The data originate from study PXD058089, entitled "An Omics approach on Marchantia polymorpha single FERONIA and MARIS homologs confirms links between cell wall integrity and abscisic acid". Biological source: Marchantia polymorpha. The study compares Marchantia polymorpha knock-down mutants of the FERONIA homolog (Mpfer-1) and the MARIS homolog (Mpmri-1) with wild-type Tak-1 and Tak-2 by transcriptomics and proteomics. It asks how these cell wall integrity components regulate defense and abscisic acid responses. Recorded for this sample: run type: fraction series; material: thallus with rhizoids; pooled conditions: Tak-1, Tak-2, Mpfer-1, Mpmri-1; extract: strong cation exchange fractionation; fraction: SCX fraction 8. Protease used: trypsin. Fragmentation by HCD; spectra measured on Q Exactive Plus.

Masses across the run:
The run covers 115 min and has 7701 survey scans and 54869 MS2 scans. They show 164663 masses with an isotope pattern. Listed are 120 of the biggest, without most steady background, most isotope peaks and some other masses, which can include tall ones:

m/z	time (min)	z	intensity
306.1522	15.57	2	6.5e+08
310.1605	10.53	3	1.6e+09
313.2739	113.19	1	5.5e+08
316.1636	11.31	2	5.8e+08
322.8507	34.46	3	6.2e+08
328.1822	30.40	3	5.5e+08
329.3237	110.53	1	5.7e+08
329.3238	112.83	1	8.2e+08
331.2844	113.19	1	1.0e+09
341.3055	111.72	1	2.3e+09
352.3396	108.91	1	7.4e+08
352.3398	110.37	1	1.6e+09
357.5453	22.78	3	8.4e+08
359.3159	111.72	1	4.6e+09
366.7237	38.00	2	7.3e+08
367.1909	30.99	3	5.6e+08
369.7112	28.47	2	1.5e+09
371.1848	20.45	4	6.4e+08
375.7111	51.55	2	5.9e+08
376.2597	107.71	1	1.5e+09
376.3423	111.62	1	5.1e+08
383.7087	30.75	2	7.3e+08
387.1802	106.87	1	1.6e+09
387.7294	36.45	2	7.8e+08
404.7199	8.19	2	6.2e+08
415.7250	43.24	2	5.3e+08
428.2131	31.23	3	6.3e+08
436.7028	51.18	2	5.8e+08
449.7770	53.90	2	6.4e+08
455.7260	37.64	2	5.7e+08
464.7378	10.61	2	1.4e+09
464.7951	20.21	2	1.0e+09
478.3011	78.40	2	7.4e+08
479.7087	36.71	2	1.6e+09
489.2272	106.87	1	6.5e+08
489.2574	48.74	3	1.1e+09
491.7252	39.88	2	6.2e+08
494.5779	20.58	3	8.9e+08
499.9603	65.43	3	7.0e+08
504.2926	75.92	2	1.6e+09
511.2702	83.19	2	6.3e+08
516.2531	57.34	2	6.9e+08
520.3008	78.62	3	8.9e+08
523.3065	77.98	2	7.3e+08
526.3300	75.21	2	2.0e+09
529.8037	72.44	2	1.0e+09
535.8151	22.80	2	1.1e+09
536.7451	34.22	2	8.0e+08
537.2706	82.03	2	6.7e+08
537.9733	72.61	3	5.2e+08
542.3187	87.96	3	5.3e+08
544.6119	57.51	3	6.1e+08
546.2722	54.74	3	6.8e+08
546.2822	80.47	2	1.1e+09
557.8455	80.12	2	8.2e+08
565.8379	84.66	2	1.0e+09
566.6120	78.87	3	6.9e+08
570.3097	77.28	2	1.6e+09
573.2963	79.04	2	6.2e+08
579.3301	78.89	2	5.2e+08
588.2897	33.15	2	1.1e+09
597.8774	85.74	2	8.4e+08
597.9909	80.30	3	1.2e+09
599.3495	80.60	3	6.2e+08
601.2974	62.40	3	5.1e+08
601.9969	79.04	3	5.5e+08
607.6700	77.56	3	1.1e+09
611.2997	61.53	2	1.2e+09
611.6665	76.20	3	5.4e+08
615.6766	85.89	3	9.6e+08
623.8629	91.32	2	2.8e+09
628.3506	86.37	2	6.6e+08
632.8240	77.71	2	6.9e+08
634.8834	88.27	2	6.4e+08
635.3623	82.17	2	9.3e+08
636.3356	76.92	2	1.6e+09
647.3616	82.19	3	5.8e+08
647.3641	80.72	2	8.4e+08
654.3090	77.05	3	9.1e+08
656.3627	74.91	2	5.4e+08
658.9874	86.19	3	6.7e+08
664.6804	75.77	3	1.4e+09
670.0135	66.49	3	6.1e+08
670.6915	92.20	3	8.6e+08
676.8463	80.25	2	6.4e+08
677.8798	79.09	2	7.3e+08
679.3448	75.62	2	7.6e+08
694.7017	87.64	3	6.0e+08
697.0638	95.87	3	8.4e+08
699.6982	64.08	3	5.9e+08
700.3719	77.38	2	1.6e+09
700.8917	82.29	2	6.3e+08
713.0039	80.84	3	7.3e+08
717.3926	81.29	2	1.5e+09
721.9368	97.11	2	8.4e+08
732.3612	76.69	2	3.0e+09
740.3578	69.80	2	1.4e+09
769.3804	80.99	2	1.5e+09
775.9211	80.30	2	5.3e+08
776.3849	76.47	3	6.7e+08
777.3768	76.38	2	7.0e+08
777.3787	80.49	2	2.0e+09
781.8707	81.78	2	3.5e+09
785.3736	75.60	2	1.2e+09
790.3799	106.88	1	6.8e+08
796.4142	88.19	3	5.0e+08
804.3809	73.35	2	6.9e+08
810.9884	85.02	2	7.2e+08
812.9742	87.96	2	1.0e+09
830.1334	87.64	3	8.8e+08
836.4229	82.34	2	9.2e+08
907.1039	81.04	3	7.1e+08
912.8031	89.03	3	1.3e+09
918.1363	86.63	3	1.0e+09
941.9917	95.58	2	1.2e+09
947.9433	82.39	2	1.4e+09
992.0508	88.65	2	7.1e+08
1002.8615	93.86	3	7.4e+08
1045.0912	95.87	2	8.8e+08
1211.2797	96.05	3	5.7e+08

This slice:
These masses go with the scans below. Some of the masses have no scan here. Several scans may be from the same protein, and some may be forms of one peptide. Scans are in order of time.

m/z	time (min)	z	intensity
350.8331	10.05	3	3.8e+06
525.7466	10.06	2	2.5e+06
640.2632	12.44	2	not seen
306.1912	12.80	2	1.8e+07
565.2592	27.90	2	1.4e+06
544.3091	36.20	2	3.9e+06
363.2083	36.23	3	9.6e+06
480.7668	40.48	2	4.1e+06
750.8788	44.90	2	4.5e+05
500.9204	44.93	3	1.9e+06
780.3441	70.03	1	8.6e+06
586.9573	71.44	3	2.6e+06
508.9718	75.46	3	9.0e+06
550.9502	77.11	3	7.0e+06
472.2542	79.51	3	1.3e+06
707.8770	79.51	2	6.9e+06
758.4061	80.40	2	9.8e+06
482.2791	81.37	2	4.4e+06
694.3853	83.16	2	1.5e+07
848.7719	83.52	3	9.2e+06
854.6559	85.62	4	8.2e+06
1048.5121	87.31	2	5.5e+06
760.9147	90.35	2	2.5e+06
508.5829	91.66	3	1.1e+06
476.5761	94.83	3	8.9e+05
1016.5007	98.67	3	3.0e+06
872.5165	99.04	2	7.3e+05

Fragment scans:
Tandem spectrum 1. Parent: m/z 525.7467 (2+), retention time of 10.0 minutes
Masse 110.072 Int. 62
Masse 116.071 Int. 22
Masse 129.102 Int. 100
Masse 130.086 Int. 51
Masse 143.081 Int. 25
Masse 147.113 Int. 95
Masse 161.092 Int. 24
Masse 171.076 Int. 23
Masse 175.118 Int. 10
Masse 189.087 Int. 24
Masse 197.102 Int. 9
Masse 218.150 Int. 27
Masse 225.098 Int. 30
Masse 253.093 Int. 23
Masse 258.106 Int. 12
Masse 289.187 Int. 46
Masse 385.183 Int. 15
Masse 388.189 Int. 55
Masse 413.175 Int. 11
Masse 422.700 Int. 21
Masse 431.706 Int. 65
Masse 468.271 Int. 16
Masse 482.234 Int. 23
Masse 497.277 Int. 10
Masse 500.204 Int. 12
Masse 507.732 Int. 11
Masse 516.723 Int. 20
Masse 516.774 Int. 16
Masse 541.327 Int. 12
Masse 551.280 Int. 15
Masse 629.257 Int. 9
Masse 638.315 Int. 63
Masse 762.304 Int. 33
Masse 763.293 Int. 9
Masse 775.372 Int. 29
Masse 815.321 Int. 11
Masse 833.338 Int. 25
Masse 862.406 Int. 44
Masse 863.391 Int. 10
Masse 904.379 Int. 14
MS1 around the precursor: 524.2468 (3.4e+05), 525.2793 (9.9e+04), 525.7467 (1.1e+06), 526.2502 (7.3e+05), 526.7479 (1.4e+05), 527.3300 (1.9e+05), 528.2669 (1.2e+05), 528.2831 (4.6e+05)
Peptide candidates: {"STSHSFDAAK": "99%"}
Labelled peaks: y1 147.113, y2 218.150, y3 289.187, y5 551.280, y6 638.315, y7 775.372, y7²⁺ 388.189, y8 862.406, y8²⁺ 431.706, y9²⁺ 482.234, b2 189.087, b4 413.175, b5 500.204, b7 762.304, b8 833.338, b9 904.379, y1-H2O 129.102, y1-NH3 130.086, y8-H2O²⁺ 422.700, b2-H2O 171.076, b3-H2O 258.106, a2 161.092, a4 385.183, internal-AA 143.081, internal-SH-CO 197.102, internal-SH 225.098, immonium H 110.072

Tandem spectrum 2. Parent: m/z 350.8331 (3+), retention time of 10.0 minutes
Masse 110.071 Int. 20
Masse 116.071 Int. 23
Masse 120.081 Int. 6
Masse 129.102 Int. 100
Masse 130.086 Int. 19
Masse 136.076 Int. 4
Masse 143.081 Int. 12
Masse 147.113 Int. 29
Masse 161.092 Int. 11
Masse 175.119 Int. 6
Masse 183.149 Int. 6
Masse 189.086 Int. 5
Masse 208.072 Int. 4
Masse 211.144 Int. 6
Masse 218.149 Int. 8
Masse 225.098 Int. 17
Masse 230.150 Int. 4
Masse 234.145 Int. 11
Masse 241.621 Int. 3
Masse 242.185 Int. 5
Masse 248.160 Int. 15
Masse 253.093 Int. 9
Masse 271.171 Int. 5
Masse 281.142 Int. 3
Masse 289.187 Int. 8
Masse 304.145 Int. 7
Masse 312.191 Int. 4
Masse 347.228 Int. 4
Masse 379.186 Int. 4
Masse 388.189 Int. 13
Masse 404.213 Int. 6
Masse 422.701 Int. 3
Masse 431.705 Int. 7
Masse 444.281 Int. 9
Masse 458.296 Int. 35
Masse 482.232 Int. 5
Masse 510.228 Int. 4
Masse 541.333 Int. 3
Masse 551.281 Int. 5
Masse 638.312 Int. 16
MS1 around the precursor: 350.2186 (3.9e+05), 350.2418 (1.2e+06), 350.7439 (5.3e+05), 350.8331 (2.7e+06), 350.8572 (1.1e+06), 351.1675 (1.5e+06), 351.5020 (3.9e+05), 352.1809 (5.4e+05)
The same neutral mass as scan 1, in a different charge state and at about the same time. Shared peaks include that scan's y1, y2, y3, y5, y6, y7²⁺, y8²⁺ and y9²⁺.
Peptide candidates: {"STSHSFDAAK": "99%"}
Labelled peaks: y1 147.113, y2 218.149, y3 289.187, y4 404.213, y5 551.281, y6 638.312, y7²⁺ 388.189, y8²⁺ 431.705, y9²⁺ 482.232, b2 189.086, y1-H2O 129.102, y1-NH3 130.086, y7-H2O²⁺ 379.186, y8-H2O²⁺ 422.701, a2 161.092, immonium H 110.071, immonium F 120.081
Probably mixed in: DHKEPPLSK, 3+, precursor 350.86. Ions: y2 234.145, b2 253.093, y3 347.228, y4 444.281, b4 510.228, y5 541.333

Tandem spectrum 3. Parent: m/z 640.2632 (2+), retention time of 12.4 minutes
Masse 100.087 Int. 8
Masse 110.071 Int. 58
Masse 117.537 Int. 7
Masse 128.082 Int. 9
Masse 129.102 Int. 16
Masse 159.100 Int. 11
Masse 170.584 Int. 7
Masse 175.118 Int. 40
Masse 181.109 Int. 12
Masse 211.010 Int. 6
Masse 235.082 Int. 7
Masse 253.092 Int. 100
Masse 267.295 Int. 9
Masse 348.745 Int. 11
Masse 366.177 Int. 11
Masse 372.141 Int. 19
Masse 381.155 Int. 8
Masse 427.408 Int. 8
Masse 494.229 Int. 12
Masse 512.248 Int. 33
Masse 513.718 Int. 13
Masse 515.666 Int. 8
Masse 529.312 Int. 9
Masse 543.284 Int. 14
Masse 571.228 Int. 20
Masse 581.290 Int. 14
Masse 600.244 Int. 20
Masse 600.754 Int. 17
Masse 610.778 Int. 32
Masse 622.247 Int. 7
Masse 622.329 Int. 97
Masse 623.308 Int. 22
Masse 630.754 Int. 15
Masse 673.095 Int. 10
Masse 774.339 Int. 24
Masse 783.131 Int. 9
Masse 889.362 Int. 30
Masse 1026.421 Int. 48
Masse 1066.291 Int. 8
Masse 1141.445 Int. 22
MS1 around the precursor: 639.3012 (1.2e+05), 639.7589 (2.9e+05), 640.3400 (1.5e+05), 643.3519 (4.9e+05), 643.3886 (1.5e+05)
Peptide candidates: {"HDHDSYYGER isolated at M+1": "99%"}
Labelled peaks: y1 175.118, y6 774.339, y7 889.362, y8 1026.421, y8²⁺ 513.718, y9 1141.445, y9²⁺ 571.228, b2 253.092, b2-H2O 235.082, b3-H2O 372.141, parent-H2O²⁺ 630.754, immonium H 110.071

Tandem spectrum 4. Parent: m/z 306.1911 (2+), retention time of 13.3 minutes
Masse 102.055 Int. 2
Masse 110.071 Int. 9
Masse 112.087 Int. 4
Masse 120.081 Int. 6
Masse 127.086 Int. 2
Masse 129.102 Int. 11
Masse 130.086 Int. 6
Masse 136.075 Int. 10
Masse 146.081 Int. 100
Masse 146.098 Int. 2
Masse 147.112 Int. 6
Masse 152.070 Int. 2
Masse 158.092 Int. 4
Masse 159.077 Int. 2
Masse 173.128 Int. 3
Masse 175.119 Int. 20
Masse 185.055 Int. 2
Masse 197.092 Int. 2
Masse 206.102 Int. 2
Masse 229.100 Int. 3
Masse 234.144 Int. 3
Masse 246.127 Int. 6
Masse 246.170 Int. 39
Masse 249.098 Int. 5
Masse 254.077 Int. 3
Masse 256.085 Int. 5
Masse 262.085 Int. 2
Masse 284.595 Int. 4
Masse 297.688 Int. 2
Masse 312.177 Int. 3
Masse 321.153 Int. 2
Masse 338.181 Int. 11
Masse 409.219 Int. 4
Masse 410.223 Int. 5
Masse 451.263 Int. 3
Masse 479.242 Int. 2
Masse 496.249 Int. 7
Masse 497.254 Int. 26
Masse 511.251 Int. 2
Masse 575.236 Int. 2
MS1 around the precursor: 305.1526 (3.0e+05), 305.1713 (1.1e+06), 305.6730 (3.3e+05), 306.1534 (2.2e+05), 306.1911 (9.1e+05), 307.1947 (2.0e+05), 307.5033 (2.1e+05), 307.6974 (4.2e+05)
Peptide candidates: no peptide assigned

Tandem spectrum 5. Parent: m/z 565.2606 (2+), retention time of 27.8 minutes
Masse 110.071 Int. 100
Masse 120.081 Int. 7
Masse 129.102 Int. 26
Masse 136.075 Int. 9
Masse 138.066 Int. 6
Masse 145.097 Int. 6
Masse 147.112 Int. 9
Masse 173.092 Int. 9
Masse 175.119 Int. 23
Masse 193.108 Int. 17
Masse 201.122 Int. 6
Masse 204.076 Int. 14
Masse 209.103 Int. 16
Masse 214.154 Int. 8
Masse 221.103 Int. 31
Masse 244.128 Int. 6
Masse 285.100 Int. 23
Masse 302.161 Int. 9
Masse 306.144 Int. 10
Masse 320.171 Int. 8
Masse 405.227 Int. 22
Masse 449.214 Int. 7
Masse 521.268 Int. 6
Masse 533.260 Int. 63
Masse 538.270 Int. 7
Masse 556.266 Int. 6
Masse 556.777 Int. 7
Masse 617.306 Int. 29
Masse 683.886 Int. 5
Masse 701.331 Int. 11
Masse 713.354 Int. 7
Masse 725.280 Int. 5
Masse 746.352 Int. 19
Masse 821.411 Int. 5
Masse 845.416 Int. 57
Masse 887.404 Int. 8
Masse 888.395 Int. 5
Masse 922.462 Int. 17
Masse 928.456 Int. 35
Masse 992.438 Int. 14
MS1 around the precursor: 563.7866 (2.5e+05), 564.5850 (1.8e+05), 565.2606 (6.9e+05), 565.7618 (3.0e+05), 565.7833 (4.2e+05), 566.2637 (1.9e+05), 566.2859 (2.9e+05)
Peptide candidates: {"HM[+15.9949]VEPDMVR": "99%"}
Labelled peaks: y1 175.119, y3 405.227, y5 617.306, y6 746.352, y7 845.416, b2 285.100, y8-CH4SO 928.456, b2-CH4SO 221.103, b3-CH4SO 320.171, b4-CH4SO 449.214, parent-CH4SO²⁺ 533.260, immonium H 110.071

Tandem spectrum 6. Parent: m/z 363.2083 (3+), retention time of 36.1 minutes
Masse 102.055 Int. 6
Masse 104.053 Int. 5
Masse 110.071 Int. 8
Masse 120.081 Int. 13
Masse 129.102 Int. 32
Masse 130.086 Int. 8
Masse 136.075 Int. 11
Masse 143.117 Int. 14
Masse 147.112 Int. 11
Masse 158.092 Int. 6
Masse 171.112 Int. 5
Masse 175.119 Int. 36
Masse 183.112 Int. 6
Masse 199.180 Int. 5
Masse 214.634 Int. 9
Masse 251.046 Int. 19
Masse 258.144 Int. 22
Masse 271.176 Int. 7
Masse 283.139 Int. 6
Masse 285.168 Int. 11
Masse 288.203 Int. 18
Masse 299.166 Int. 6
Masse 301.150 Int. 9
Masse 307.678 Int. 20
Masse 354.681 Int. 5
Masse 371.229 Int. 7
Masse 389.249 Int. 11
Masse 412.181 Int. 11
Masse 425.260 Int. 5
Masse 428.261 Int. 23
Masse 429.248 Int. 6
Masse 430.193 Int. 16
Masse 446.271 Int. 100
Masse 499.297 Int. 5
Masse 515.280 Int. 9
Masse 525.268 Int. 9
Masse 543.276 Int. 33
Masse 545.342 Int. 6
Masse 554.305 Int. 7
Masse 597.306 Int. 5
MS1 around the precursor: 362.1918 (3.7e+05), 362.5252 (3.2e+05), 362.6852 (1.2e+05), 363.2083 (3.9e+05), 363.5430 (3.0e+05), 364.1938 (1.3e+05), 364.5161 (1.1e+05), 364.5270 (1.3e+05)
Peptide candidates: {"GDKELVGTLR": "99%"}
Labelled peaks: y1 175.119, y2 288.203, y3 389.249, y4 446.271, y5 545.342, b3 301.150, b4 430.193, b5 543.276, y1-NH3 158.092, y2-NH3 271.176, y4-H2O 428.261, y4-NH3 429.248, y4-H2O²⁺ 214.634, b3-H2O 283.139, b4-H2O 412.181, b5-H2O 525.268, a5 515.280, internal-KE 258.144, internal-KEL 371.229, immonium E 102.055

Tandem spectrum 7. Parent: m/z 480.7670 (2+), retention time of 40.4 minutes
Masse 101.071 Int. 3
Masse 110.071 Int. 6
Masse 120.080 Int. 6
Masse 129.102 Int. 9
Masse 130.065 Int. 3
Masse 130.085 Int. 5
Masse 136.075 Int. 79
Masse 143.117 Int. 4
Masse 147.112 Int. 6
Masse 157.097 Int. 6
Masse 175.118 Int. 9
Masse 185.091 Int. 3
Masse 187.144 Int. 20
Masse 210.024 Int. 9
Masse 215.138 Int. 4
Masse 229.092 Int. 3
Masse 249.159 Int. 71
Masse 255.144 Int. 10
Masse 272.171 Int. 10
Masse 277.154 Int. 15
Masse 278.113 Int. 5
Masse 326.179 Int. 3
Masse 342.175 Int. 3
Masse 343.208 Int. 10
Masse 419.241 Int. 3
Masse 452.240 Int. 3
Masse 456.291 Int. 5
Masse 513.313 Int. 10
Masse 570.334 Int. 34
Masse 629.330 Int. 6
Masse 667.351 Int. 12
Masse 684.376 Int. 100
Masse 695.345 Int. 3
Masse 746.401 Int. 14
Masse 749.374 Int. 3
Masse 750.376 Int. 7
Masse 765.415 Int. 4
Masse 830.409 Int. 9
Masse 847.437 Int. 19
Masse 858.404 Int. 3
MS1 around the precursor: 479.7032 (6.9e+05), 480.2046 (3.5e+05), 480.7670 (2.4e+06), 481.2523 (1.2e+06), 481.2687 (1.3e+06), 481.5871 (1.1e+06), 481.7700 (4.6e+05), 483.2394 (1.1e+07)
Peptide candidates: {"LYNGGLAPR": "99%"}
Labelled peaks: y1 175.118, y2 272.171, y3 343.208, y4 456.291, y5 513.313, y6 570.334, y7 684.376, y8 847.437, b2 277.154, y2-NH3 255.144, y3-NH3 326.179, y7-NH3 667.351, y8-NH3 830.409, a2 249.159, internal-NGG 229.092, internal-YN 278.113, internal-NGGL 342.175, immonium Y 136.075

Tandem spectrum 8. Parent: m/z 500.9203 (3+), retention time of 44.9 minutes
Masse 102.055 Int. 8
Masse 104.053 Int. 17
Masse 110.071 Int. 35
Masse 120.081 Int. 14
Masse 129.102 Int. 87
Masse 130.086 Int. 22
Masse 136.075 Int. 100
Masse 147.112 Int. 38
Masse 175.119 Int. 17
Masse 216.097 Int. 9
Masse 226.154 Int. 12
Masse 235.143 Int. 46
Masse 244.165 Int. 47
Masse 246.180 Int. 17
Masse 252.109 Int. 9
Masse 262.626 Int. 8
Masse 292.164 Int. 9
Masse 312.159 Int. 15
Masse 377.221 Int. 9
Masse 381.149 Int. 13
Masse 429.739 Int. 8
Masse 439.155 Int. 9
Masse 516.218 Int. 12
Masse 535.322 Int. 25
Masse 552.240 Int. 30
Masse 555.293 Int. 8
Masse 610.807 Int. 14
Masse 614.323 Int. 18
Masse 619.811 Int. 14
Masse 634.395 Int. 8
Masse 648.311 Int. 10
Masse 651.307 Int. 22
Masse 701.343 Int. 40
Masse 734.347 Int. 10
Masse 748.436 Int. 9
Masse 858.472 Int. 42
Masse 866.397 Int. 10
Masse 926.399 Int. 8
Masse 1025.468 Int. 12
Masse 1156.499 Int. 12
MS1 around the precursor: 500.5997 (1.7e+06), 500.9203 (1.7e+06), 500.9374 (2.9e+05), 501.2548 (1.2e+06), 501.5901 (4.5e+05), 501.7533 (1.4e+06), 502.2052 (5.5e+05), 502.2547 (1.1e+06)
Peptide candidates: {"VYENHPEGVVMVK": "99%"}
Labelled peaks: y1 147.112, y2 246.180, y3 377.221, y8 858.472, y8²⁺ 429.739, y10²⁺ 555.293, y11²⁺ 619.811, y12²⁺ 701.343, b8 926.399, b9 1025.468, y1-H2O 129.102, y1-NH3 130.086, y11-H2O²⁺ 610.807, a2 235.143, internal-NH 252.109, internal-ENH 381.149, immonium E 102.055, immonium M 104.053, immonium H 110.071, immonium Y 136.075

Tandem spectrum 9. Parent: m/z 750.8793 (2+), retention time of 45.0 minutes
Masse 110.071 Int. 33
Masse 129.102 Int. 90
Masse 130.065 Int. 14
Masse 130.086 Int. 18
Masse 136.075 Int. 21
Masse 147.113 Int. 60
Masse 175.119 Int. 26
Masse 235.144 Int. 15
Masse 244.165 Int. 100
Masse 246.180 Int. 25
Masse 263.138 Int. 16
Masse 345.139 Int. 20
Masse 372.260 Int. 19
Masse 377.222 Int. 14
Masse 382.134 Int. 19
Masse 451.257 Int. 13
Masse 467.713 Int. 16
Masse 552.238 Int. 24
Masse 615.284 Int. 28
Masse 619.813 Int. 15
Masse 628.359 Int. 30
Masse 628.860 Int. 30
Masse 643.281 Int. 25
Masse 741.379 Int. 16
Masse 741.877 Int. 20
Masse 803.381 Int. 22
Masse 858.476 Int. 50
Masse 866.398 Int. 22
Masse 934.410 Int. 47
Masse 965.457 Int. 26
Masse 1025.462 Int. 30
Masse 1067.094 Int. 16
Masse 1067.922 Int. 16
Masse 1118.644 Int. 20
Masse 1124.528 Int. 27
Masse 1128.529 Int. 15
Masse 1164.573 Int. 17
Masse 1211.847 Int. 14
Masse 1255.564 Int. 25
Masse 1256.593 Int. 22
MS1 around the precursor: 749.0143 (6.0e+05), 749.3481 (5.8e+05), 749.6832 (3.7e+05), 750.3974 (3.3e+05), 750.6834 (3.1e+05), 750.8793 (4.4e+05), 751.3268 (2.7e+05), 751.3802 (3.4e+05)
Same neutral mass as scan 8, at another charge and at about the same time. Shared peaks include that scan's b9, y1, y2, y3, y8 and y11²⁺.
Peptide candidates: {"VYENHPEGVVMVK": "99%"}
Labelled peaks: y1 147.113, y2 246.180, y3 377.222, y8 858.476, y11²⁺ 619.813, b2 263.138, b5 643.281, b9 1025.462, b10 1124.528, b11 1255.564, y1-H2O 129.102, y1-NH3 130.086, a2 235.144, a5 615.284, parent-H2O²⁺ 741.877, immonium H 110.071, immonium Y 136.075

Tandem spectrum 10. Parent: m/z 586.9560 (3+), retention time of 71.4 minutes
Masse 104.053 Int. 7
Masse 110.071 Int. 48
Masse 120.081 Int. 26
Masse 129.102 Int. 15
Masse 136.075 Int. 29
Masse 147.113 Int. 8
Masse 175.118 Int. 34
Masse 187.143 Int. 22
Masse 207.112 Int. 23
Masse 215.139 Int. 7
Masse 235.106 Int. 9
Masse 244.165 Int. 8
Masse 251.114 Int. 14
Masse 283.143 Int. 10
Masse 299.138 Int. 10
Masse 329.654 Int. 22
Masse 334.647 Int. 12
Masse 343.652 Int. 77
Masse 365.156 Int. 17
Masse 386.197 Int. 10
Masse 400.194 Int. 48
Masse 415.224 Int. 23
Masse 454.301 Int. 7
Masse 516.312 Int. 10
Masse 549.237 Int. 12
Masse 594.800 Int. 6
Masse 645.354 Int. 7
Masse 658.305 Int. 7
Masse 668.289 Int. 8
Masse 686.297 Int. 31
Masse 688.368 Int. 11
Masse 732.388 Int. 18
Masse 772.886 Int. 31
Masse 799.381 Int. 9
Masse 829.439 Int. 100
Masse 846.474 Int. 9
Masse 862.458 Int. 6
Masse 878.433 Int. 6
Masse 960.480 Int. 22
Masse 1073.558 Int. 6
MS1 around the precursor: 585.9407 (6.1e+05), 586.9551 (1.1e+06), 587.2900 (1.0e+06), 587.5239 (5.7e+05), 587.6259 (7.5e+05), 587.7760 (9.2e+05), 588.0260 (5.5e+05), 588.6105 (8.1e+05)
Peptide candidates: {"[+42.0106]-AHNPSHLMPSELIDR": "99%"}
Labelled peaks: y1 175.118, y4 516.312, y5 645.354, y6 732.388, y7 829.439, y7²⁺ 415.224, y8 960.480, y9 1073.558, b2 251.114, b3 365.156, b5 549.237, b6 686.297, b6²⁺ 343.652, b7 799.381, b7²⁺ 400.194, b6-H2O 668.289, b6-H2O²⁺ 334.647, a6 658.305, immonium M 104.053, immonium H 110.071

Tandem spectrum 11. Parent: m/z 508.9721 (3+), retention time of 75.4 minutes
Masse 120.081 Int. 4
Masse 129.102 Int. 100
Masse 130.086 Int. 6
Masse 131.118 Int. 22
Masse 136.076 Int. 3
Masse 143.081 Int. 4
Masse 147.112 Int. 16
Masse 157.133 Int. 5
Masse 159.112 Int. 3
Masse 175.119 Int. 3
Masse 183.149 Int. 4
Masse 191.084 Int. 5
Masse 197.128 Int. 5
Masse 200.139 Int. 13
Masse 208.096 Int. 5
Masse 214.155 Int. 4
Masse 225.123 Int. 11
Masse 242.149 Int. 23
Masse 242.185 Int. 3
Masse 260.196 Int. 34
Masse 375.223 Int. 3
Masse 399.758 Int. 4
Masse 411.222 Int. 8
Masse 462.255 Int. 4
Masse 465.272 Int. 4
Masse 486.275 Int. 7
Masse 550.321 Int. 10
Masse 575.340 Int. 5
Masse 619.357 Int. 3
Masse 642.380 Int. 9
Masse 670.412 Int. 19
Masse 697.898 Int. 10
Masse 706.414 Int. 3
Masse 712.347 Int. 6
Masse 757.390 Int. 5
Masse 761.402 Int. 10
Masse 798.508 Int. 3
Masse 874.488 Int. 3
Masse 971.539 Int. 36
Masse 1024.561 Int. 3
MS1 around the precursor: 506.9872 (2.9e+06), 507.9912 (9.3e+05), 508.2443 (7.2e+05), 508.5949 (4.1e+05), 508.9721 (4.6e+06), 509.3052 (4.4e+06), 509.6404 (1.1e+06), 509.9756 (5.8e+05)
Peptide candidates: {"LQLAKPIGEISDLK": "99%"}
Labelled peaks: y1 147.112, y2 260.196, y3 375.223, y4 462.255, y5 575.340, y7 761.402, y8 874.488, y9 971.539, y9²⁺ 486.275, y10²⁺ 550.321, y12²⁺ 642.380, y13²⁺ 706.414, b2 242.149, y1-H2O 129.102, y1-NH3 130.086, y2-H2O 242.185, y13-NH3²⁺ 697.898, b2-NH3 225.123, a2 214.155, internal-AK 200.139

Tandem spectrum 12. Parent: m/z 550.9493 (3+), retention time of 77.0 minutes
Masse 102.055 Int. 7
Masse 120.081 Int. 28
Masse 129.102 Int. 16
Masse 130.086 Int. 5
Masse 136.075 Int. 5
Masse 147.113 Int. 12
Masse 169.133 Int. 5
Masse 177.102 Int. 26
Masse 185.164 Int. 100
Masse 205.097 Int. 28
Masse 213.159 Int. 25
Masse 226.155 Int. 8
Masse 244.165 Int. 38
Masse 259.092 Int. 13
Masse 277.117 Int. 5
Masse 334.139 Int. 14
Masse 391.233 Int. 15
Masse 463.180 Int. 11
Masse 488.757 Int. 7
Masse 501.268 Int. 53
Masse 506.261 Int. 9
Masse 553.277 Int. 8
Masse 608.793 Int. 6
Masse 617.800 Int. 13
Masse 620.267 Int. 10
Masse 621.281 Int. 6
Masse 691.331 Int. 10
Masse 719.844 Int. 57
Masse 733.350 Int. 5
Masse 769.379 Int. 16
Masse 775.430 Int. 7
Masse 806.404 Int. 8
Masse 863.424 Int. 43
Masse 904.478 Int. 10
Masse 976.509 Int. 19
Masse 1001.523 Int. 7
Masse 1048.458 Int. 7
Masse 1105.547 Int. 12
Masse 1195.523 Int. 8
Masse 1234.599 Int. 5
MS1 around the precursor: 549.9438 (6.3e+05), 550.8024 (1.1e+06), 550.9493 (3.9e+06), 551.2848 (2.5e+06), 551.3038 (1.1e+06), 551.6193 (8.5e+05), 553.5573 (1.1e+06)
Peptide candidates: {"IVGFEELGGKDDFPK": "99%"}
Labelled peaks: y1 147.113, y2 244.165, y3 391.233, y4 506.261, y5 621.281, y7 806.404, y8 863.424, y9 976.509, y9²⁺ 488.757, y10 1105.547, y10²⁺ 553.277, y11 1234.599, y11²⁺ 617.800, y12²⁺ 691.331, y13²⁺ 719.844, y14²⁺ 769.379, b2 213.159, y1-H2O 129.102, y1-NH3 130.086, y2-H2O 226.155, y11-H2O²⁺ 608.793, a2 185.164, internal-GF-CO 177.102, internal-GF 205.097, internal-EE 259.092, internal-FE 277.117, internal-GFE 334.139, internal-GFEE 463.180, immonium E 102.055, immonium F 120.081

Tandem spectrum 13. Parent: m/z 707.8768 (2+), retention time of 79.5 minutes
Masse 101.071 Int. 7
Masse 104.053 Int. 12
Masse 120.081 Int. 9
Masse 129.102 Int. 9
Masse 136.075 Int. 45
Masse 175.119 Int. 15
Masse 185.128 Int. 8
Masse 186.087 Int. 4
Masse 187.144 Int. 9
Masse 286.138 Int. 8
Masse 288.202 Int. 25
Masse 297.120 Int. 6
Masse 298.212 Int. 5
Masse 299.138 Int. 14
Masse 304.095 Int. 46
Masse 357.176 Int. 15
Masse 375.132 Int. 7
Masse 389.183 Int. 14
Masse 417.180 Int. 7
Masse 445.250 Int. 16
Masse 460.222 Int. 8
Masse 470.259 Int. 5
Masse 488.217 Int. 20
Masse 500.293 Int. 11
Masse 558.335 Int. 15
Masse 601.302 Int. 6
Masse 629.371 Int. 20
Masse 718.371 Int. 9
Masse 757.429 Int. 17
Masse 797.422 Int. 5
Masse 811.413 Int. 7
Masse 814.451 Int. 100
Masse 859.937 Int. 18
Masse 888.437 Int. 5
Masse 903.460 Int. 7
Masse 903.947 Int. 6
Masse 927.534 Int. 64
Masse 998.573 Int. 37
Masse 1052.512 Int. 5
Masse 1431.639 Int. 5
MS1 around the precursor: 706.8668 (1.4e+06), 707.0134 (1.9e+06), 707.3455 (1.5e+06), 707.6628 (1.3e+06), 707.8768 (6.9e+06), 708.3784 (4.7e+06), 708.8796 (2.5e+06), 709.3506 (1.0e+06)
Peptide candidates: {"MGDLALGQALGAAAR": "99%"}
Labelled peaks: y1 175.119, y5 445.250, y6 558.335, y7 629.371, y8 757.429, y9 814.451, y10 927.534, y11 998.573, b3 304.095, b4 417.180, b5 488.217, b6 601.302, y9-NH3 797.422, a4 389.183, a5 460.222, internal-LA 185.128, internal-GQ 186.087, internal-GDL 286.138, internal-LAL 298.212, internal-GDLA 357.176, immonium Q 101.071, immonium M 104.053

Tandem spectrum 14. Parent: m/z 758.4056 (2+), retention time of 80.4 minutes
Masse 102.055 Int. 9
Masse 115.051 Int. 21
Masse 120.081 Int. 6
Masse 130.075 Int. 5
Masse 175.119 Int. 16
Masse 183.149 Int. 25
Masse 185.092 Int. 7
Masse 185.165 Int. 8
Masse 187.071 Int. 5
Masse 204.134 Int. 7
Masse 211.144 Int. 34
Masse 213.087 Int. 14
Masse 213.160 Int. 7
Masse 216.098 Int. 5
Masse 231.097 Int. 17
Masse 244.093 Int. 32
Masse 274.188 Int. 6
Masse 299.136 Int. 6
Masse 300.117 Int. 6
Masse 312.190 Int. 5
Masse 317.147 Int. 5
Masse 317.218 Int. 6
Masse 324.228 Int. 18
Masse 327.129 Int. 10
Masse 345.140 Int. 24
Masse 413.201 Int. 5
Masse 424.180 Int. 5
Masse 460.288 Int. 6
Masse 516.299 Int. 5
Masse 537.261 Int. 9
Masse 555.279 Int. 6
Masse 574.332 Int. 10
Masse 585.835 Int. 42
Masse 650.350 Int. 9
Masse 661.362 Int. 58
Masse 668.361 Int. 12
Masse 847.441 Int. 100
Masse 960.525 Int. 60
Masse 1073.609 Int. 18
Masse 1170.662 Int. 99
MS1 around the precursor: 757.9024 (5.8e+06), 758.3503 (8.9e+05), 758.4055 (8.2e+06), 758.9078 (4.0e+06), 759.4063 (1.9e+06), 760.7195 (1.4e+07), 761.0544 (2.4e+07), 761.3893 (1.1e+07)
Peptide candidates: {"GGETPLLWSNSVVR isolated at M+1": "99%"}
Labelled peaks: y1 175.119, y2 274.188, y4 460.288, y5 574.332, y6 661.362, y7 847.441, y8 960.525, y9 1073.609, y10 1170.662, y10²⁺ 585.835, b2 115.051, b3 244.093, b4 345.140, b6 555.279, b7 668.361, b4-H2O 327.129, b5-H2O 424.180, b6-H2O 537.261, b7-H2O 650.350, a3 216.098, a4 317.147, internal-PL-CO 183.149, internal-GE 187.071, internal-PL 211.144, internal-ET-H2O 213.087, internal-ET 231.097, internal-TPL 312.190, internal-PLL 324.228, immonium E 102.055

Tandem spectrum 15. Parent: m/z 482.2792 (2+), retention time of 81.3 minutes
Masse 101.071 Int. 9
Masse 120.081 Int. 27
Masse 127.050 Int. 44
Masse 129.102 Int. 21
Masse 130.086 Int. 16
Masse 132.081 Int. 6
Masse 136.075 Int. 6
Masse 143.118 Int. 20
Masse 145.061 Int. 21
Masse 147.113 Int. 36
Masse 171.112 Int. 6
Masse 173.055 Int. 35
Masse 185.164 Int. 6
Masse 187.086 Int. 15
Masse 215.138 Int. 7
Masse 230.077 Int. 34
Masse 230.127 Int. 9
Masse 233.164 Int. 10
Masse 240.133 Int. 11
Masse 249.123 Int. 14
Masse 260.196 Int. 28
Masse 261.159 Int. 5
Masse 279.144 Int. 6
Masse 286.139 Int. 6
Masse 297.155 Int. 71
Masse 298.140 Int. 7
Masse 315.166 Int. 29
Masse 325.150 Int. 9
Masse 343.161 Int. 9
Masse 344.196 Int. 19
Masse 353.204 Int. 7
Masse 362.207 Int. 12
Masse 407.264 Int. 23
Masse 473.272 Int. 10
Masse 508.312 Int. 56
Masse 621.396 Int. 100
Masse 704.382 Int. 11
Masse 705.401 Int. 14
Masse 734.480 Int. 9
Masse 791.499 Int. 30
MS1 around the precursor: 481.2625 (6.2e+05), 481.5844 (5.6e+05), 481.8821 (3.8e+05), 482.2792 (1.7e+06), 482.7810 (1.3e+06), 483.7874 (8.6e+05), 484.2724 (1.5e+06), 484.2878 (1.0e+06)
Peptide candidates: {"GDGLITFLK": "99%"}
Labelled peaks: y1 147.113, y2 260.196, y3 407.264, y4 508.312, y5 621.396, y6 734.480, y7 791.499, b2 173.055, b3 230.077, b4 343.161, y1-H2O 129.102, y1-NH3 130.086, b4-H2O 325.150, a2 145.061, a4 315.166, parent-H2O²⁺ 473.272, internal-GL-CO 143.118, internal-GL 171.112, internal-IT 215.138, internal-FL-CO 233.164, internal-TF 249.123, internal-FL 261.159, internal-DGL 286.139, internal-ITF-H2O 344.196, internal-ITF 362.207, immonium F 120.081

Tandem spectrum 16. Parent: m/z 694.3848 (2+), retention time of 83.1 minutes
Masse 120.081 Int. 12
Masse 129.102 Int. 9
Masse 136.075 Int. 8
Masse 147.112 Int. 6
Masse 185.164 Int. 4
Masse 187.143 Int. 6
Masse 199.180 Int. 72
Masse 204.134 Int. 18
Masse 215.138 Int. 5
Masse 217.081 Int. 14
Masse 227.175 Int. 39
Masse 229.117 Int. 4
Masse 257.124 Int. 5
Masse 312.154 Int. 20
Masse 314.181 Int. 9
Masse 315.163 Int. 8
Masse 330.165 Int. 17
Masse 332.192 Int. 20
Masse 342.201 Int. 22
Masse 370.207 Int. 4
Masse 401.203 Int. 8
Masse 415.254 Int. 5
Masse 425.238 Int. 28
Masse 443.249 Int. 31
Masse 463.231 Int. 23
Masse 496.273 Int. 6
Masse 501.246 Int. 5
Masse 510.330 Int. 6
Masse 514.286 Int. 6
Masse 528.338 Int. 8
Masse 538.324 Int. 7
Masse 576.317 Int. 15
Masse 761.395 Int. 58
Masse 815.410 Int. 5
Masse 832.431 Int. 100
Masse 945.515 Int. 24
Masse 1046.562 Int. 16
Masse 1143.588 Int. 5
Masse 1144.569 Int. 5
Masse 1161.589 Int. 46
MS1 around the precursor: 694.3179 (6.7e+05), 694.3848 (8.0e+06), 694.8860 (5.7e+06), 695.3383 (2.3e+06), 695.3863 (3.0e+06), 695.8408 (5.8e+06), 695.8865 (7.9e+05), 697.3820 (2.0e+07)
Peptide candidates: {"LLDTIAGQLMQGK": "99%"}
Labelled peaks: y1 147.112, y2 204.134, y3 332.192, y4 463.231, y5 576.317, y7 761.395, y8 832.431, y9 945.515, y10 1046.562, y11 1161.589, b2 227.175, b3 342.201, b4 443.249, y1-H2O 129.102, y3-H2O 314.181, y3-NH3 315.163, y8-NH3 815.410, y11-H2O 1143.588, y11-NH3 1144.569, b4-H2O 425.238, b5-H2O 538.324, a2 199.180, a4 415.254, internal-TI-CO 187.143, internal-TI 215.138, internal-DT 217.081, internal-LD 229.117, internal-AGQ 257.124, internal-LDT-H2O 312.154, internal-LDT 330.165, internal-IAGQ 370.207, internal-DTIA 401.203, internal-QLMQ 501.246

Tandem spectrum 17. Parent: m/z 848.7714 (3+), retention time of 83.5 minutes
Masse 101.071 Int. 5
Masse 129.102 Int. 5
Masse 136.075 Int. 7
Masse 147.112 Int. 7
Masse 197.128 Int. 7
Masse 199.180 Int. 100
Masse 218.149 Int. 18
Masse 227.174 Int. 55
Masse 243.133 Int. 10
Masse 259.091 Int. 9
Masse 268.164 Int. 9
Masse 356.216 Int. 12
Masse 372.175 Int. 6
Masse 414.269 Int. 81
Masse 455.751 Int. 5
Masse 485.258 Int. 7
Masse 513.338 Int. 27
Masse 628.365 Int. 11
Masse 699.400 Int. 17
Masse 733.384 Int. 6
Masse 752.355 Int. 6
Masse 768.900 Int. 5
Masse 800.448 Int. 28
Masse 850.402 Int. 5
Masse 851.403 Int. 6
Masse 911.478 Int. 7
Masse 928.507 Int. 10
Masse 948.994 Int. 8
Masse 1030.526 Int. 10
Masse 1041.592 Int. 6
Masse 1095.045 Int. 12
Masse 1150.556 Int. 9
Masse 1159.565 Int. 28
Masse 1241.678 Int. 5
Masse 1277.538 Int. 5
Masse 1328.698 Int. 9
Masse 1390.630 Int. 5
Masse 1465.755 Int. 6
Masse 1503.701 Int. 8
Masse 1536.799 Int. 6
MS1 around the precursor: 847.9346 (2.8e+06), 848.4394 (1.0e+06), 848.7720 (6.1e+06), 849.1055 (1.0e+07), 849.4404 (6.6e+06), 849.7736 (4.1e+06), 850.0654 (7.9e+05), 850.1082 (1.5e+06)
Peptide candidates: {"LLEEYNFVAHSAELQTADVPVAK": "99%"}
Labelled peaks: y1 147.112, y2 218.149, y4 414.269, y5 513.338, y6 628.365, y7 699.400, y8 800.448, y9 928.507, y10 1041.592, y12 1241.678, y13 1328.698, y14 1465.755, y14²⁺ 733.384, y15 1536.799, y15²⁺ 768.900, y18²⁺ 948.994, y19²⁺ 1030.526, y20²⁺ 1095.045, y21²⁺ 1159.565, b2 227.174, b3 356.216, b4 485.258, b13 1503.701, b13²⁺ 752.355, y1-H2O 129.102, y9-NH3 911.478, y9-H2O²⁺ 455.751, y21-H2O²⁺ 1150.556, a2 199.180, internal-VP 197.128, internal-LE 243.133, internal-EE 259.091, internal-PVA 268.164, internal-LEE 372.175, immonium Q 101.071, immonium Y 136.075

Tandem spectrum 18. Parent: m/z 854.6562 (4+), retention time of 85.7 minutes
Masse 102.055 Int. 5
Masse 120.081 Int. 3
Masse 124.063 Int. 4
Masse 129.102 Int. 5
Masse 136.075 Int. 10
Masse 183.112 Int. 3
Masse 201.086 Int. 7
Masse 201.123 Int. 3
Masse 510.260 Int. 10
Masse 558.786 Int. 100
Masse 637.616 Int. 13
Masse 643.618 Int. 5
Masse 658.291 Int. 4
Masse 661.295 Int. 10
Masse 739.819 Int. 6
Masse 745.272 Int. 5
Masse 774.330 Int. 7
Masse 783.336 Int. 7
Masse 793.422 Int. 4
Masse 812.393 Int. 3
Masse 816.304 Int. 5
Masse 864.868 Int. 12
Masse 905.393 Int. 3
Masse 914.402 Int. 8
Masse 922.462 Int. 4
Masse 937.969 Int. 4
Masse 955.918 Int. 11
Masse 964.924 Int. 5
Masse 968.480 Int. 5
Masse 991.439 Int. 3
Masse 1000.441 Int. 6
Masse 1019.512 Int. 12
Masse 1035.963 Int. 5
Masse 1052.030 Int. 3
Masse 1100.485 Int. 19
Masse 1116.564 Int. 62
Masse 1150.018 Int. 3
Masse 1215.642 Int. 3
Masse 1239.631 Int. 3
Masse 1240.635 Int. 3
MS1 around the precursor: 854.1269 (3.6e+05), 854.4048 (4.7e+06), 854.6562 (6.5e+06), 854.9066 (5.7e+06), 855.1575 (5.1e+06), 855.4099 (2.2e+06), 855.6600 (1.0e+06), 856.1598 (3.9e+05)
Peptide candidates: {"RNDDEDAKEELYSYVTAAEVPPEGFANVGTK isolated at M+1": "99%"}
Labelled peaks: y8 793.422, y9 922.462, y10 1019.512, y10²⁺ 510.260, y11 1116.564, y11²⁺ 558.786, y12 1215.642, b6 745.272, b7 816.304, b11²⁺ 658.291, b12²⁺ 739.819, b13²⁺ 783.336, b14²⁺ 864.868, b15²⁺ 914.402, b16²⁺ 964.924, b16³⁺ 643.618, b17²⁺ 1000.441, b18²⁺ 1035.963, b19²⁺ 1100.485, b20²⁺ 1150.018, y1-H2O 129.102, b13-H2O²⁺ 774.330, b15-H2O²⁺ 905.393, b16-H2O²⁺ 955.918, b17-H2O²⁺ 991.439, internal-VT-H2O 183.112, internal-AE 201.086, internal-VT 201.123, immonium E 102.055, immonium F 120.081, immonium Y 136.075

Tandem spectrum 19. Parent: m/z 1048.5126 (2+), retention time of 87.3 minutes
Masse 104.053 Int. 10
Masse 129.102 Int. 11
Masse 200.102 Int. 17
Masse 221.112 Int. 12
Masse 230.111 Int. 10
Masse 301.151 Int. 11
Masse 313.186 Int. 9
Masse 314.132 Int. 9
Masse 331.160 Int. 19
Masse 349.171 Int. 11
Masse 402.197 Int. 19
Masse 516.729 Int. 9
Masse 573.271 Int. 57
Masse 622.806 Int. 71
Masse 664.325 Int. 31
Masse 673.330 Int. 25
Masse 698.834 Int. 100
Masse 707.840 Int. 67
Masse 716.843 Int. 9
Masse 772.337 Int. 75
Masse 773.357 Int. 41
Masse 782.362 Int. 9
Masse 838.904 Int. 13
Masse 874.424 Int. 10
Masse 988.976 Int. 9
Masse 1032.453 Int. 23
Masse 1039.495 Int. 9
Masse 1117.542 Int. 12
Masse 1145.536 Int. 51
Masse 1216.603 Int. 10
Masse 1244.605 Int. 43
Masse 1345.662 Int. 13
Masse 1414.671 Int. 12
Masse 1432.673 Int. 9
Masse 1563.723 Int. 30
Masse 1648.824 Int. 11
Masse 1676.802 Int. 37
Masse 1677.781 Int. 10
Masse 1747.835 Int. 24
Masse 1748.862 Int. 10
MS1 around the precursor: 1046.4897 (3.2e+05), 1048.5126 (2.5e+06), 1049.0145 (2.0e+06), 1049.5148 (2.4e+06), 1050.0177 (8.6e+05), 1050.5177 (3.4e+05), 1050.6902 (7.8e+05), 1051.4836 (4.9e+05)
Peptide candidates: unknown

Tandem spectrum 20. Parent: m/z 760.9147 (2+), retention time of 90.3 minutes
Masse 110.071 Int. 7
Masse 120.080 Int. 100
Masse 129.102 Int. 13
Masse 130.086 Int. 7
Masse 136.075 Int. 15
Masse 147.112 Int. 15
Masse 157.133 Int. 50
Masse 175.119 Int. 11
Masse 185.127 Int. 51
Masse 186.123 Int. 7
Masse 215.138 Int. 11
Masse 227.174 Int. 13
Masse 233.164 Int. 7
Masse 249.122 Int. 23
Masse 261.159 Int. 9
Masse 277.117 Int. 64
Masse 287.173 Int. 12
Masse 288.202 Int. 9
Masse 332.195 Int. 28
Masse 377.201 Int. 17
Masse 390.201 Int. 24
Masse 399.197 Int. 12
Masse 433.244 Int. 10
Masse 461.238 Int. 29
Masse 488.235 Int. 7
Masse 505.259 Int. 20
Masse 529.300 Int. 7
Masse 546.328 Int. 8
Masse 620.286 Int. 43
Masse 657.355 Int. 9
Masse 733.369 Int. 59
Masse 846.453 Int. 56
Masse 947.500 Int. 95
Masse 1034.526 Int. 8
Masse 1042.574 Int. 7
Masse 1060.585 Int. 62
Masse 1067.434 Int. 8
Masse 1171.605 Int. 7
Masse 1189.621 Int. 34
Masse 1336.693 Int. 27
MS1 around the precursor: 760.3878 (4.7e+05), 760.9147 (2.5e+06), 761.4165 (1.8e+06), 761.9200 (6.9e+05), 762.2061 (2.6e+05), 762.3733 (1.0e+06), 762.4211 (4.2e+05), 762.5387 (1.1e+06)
Peptide candidates: {"ALFELTLLDQTEK": "99%"}
Labelled peaks: y1 147.112, y3 377.201, y4 505.259, y5 620.286, y6 733.369, y7 846.453, y8 947.500, y9 1060.585, y10 1189.621, y11 1336.693, b2 185.127, b3 332.195, b4 461.238, y1-H2O 129.102, y1-NH3 130.086, y4-NH3 488.235, y9-H2O 1042.574, y10-H2O 1171.605, b6-H2O 657.355, a2 157.133, a4 433.244, internal-LT 215.138, internal-LL 227.174, internal-LF-CO 233.164, internal-FE-CO 249.122, internal-LF 261.159, internal-FE 277.117, internal-LFE 390.201, immonium F 120.080

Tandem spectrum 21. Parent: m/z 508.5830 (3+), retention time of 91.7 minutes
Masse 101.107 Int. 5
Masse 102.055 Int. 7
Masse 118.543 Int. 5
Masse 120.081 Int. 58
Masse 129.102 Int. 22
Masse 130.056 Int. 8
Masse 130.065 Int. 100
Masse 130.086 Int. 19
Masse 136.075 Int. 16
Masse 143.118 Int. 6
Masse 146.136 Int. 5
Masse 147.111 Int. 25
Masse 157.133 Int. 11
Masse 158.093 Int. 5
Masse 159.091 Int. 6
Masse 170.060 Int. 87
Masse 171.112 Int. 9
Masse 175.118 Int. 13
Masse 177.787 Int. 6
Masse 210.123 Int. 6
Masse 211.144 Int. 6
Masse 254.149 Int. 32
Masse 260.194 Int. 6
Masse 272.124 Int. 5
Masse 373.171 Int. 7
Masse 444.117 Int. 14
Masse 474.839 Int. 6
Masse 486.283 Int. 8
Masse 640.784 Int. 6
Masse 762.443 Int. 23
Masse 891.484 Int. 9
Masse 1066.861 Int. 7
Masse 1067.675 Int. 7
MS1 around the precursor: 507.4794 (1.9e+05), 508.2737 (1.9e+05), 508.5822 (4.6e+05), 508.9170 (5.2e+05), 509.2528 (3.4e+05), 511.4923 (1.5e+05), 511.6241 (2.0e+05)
Peptide candidates: unassigned

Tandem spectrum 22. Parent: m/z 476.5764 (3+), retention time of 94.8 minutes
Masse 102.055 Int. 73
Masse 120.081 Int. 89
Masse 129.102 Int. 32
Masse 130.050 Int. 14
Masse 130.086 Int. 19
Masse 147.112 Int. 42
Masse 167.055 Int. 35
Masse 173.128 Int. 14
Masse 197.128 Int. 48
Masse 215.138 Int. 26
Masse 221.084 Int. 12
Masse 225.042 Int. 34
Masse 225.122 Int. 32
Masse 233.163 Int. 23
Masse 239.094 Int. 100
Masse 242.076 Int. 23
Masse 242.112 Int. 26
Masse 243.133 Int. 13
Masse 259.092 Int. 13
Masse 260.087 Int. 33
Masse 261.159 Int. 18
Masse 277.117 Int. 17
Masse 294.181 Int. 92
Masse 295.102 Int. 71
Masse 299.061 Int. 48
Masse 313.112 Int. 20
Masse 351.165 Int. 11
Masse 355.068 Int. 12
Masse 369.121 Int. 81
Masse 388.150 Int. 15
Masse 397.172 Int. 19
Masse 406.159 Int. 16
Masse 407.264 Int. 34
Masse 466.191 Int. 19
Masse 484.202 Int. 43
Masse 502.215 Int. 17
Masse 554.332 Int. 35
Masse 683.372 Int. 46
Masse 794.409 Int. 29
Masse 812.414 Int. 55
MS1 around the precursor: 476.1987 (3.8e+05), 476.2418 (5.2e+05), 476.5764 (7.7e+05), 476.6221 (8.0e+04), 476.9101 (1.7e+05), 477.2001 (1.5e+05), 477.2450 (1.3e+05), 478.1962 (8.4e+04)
Peptide candidates: unassigned

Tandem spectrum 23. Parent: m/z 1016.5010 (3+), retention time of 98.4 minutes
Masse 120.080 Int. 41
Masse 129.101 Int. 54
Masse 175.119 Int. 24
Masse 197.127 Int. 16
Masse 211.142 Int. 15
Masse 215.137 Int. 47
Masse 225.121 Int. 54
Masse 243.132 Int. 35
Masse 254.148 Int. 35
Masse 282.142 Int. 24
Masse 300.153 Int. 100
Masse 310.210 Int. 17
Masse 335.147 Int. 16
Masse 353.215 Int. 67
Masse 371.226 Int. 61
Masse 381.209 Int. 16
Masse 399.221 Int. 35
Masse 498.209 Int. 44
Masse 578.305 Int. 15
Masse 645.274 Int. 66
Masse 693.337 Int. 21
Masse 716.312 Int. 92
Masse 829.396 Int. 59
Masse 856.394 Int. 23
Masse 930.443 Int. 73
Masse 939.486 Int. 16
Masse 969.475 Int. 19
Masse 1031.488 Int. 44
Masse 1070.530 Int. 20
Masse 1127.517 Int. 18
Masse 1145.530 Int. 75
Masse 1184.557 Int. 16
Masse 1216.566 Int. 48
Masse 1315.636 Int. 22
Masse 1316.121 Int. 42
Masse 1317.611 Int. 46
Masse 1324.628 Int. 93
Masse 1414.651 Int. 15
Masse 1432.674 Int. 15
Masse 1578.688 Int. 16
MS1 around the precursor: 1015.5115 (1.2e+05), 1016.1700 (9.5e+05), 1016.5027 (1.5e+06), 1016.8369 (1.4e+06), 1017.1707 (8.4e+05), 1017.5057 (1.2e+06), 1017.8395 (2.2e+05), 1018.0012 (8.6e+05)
Peptide candidates: no reliable match

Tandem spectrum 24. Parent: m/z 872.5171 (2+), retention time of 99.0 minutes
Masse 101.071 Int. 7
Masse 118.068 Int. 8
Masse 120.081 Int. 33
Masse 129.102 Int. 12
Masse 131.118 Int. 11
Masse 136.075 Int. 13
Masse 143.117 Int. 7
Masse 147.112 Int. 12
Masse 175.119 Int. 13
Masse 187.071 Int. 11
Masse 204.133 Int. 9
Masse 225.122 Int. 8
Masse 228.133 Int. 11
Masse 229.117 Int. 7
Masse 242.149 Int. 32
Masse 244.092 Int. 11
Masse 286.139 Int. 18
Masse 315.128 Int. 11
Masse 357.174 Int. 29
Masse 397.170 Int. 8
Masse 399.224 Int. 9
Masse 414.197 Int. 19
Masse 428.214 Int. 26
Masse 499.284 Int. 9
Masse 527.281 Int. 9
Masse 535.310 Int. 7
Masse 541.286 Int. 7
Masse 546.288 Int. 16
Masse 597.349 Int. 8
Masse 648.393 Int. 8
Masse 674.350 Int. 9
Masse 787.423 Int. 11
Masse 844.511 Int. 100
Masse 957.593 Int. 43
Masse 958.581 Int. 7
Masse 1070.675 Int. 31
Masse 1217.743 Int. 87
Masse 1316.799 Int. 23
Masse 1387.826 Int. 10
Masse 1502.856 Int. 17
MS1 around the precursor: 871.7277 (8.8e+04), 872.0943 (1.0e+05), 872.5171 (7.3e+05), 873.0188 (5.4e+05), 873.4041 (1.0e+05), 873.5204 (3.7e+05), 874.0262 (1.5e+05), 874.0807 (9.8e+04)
Peptide candidates: {"LQDAVFLIPVLSSLTK": "99%"}
Labelled peaks: y1 147.112, y5 535.310, y6 648.393, y8 844.511, y9 957.593, y10 1070.675, y11 1217.743, y12 1316.799, y14 1502.856, b2 242.149, b3 357.174, b4 428.214, b5 527.281, b6 674.350, b7 787.423, y1-H2O 129.102, b2-NH3 225.122, a5 499.284, internal-DA 187.071, internal-QD 244.092, internal-DAV 286.139, internal-QDA 315.128, internal-QDAV 414.197, immonium Q 101.071, immonium F 120.081

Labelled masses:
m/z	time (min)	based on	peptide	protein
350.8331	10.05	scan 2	STSHSFDAAK	Thioredoxin domain-containing protein (A0A176VY19)
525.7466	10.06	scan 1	STSHSFDAAK	Thioredoxin domain-containing protein (A0A176VY19)
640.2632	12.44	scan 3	HDHDSYYGER isolated at M+1	Thioredoxin domain-containing protein (A0A176VY19)
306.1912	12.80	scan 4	no label	-
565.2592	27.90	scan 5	HM[+15.9949]VEPDMVR	ABC transporter domain-containing protein (A0A176WPQ0)
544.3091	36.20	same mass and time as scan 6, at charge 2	GDKELVGTLR	LSM5
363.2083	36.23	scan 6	GDKELVGTLR	LSM5
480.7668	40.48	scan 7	LYNGGLAPR	TauD/TfdA-like domain-containing protein (A0A176W2M6)
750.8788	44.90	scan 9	VYENHPEGVVMVK	RRM domain-containing protein (A0A176WEH1)
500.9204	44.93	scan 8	VYENHPEGVVMVK	RRM domain-containing protein (A0A176WEH1)
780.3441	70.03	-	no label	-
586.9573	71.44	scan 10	[+42.0106]-AHNPSHLMPSELIDR	LSM5
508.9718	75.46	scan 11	LQLAKPIGEISDLK	ABC transporter domain-containing protein (A0A176WPQ0)
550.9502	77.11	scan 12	IVGFEELGGKDDFPK	Thioredoxin domain-containing protein (A0A2R6WLE3)
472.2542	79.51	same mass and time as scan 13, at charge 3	MGDLALGQALGAAAR	Thioredoxin domain-containing protein (A0A2R6WLE3)
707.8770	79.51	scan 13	MGDLALGQALGAAAR	Thioredoxin domain-containing protein (A0A2R6WLE3)
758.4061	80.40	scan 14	GGETPLLWSNSVVR isolated at M+1	TauD/TfdA-like domain-containing protein (A0A176W2M6)
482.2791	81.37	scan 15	GDGLITFLK	RRM domain-containing protein (A0A176WEH1)
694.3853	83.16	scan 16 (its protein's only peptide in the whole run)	LLDTIAGQLMQGK	indole-3-glycerol-phosphate synthase (A0A176VV28) (rests on one peptide)
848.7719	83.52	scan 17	LLEEYNFVAHSAELQTADVPVAK	Thioredoxin domain-containing protein (A0A176VY19)
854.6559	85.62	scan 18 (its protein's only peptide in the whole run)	RNDDEDAKEELYSYVTAAEVPPEGFANVGTK isolated at M+1	60S ribosomal protein L31 (A0A176WCJ7) (rests on one peptide)
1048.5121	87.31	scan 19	no label	-
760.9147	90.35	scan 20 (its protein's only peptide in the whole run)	ALFELTLLDQTEK	MATH domain-containing protein (A0A176WML8) (rests on one peptide)
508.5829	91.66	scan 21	no label	-
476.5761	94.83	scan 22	no label	-
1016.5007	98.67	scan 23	no label	-
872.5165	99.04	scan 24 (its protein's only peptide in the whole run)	LQDAVFLIPVLSSLTK	Symplekin (A0A176WFL4) (rests on one peptide)

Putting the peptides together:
- Scans 1, 2, 3 and 17: 3 peptides of Thioredoxin domain-containing protein (AXG93_4368s1640, A0A176VY19). These scans cover residues 314-323, 388-397 and 471-493 of its 553 residues.
- Scans 5 and 11: 2 peptides of ABC transporter domain-containing protein (AXG93_763s1240, A0A176WPQ0). These scans cover residues 70-78 and 233-246 of its 331 residues.
- Scans 6 and 10: 2 peptides of U6 snRNA-associated Sm-like protein LSm5 (LSM5, A0AAF6BQH0). These scans cover residues 2-16 and 28-37 of its 85 residues.
- Scans 7 and 14: 2 peptides of TauD/TfdA-like domain-containing protein (AXG93_815s1170, A0A176W2M6). These scans cover residues 87-95 and 141-154 of its 436 residues.
- Scans 8, 9 and 15: 2 peptides of RRM domain-containing protein (AXG93_2265s1100, A0A176WEH1). These scans cover residues 330-338 and 453-465 of its 523 residues.
- Scans 12 and 13: 2 peptides of Thioredoxin domain-containing protein (MARPO_0077s0014, A0A2R6WLE3). These scans cover residues 10-24 and 169-183 of its 224 residues.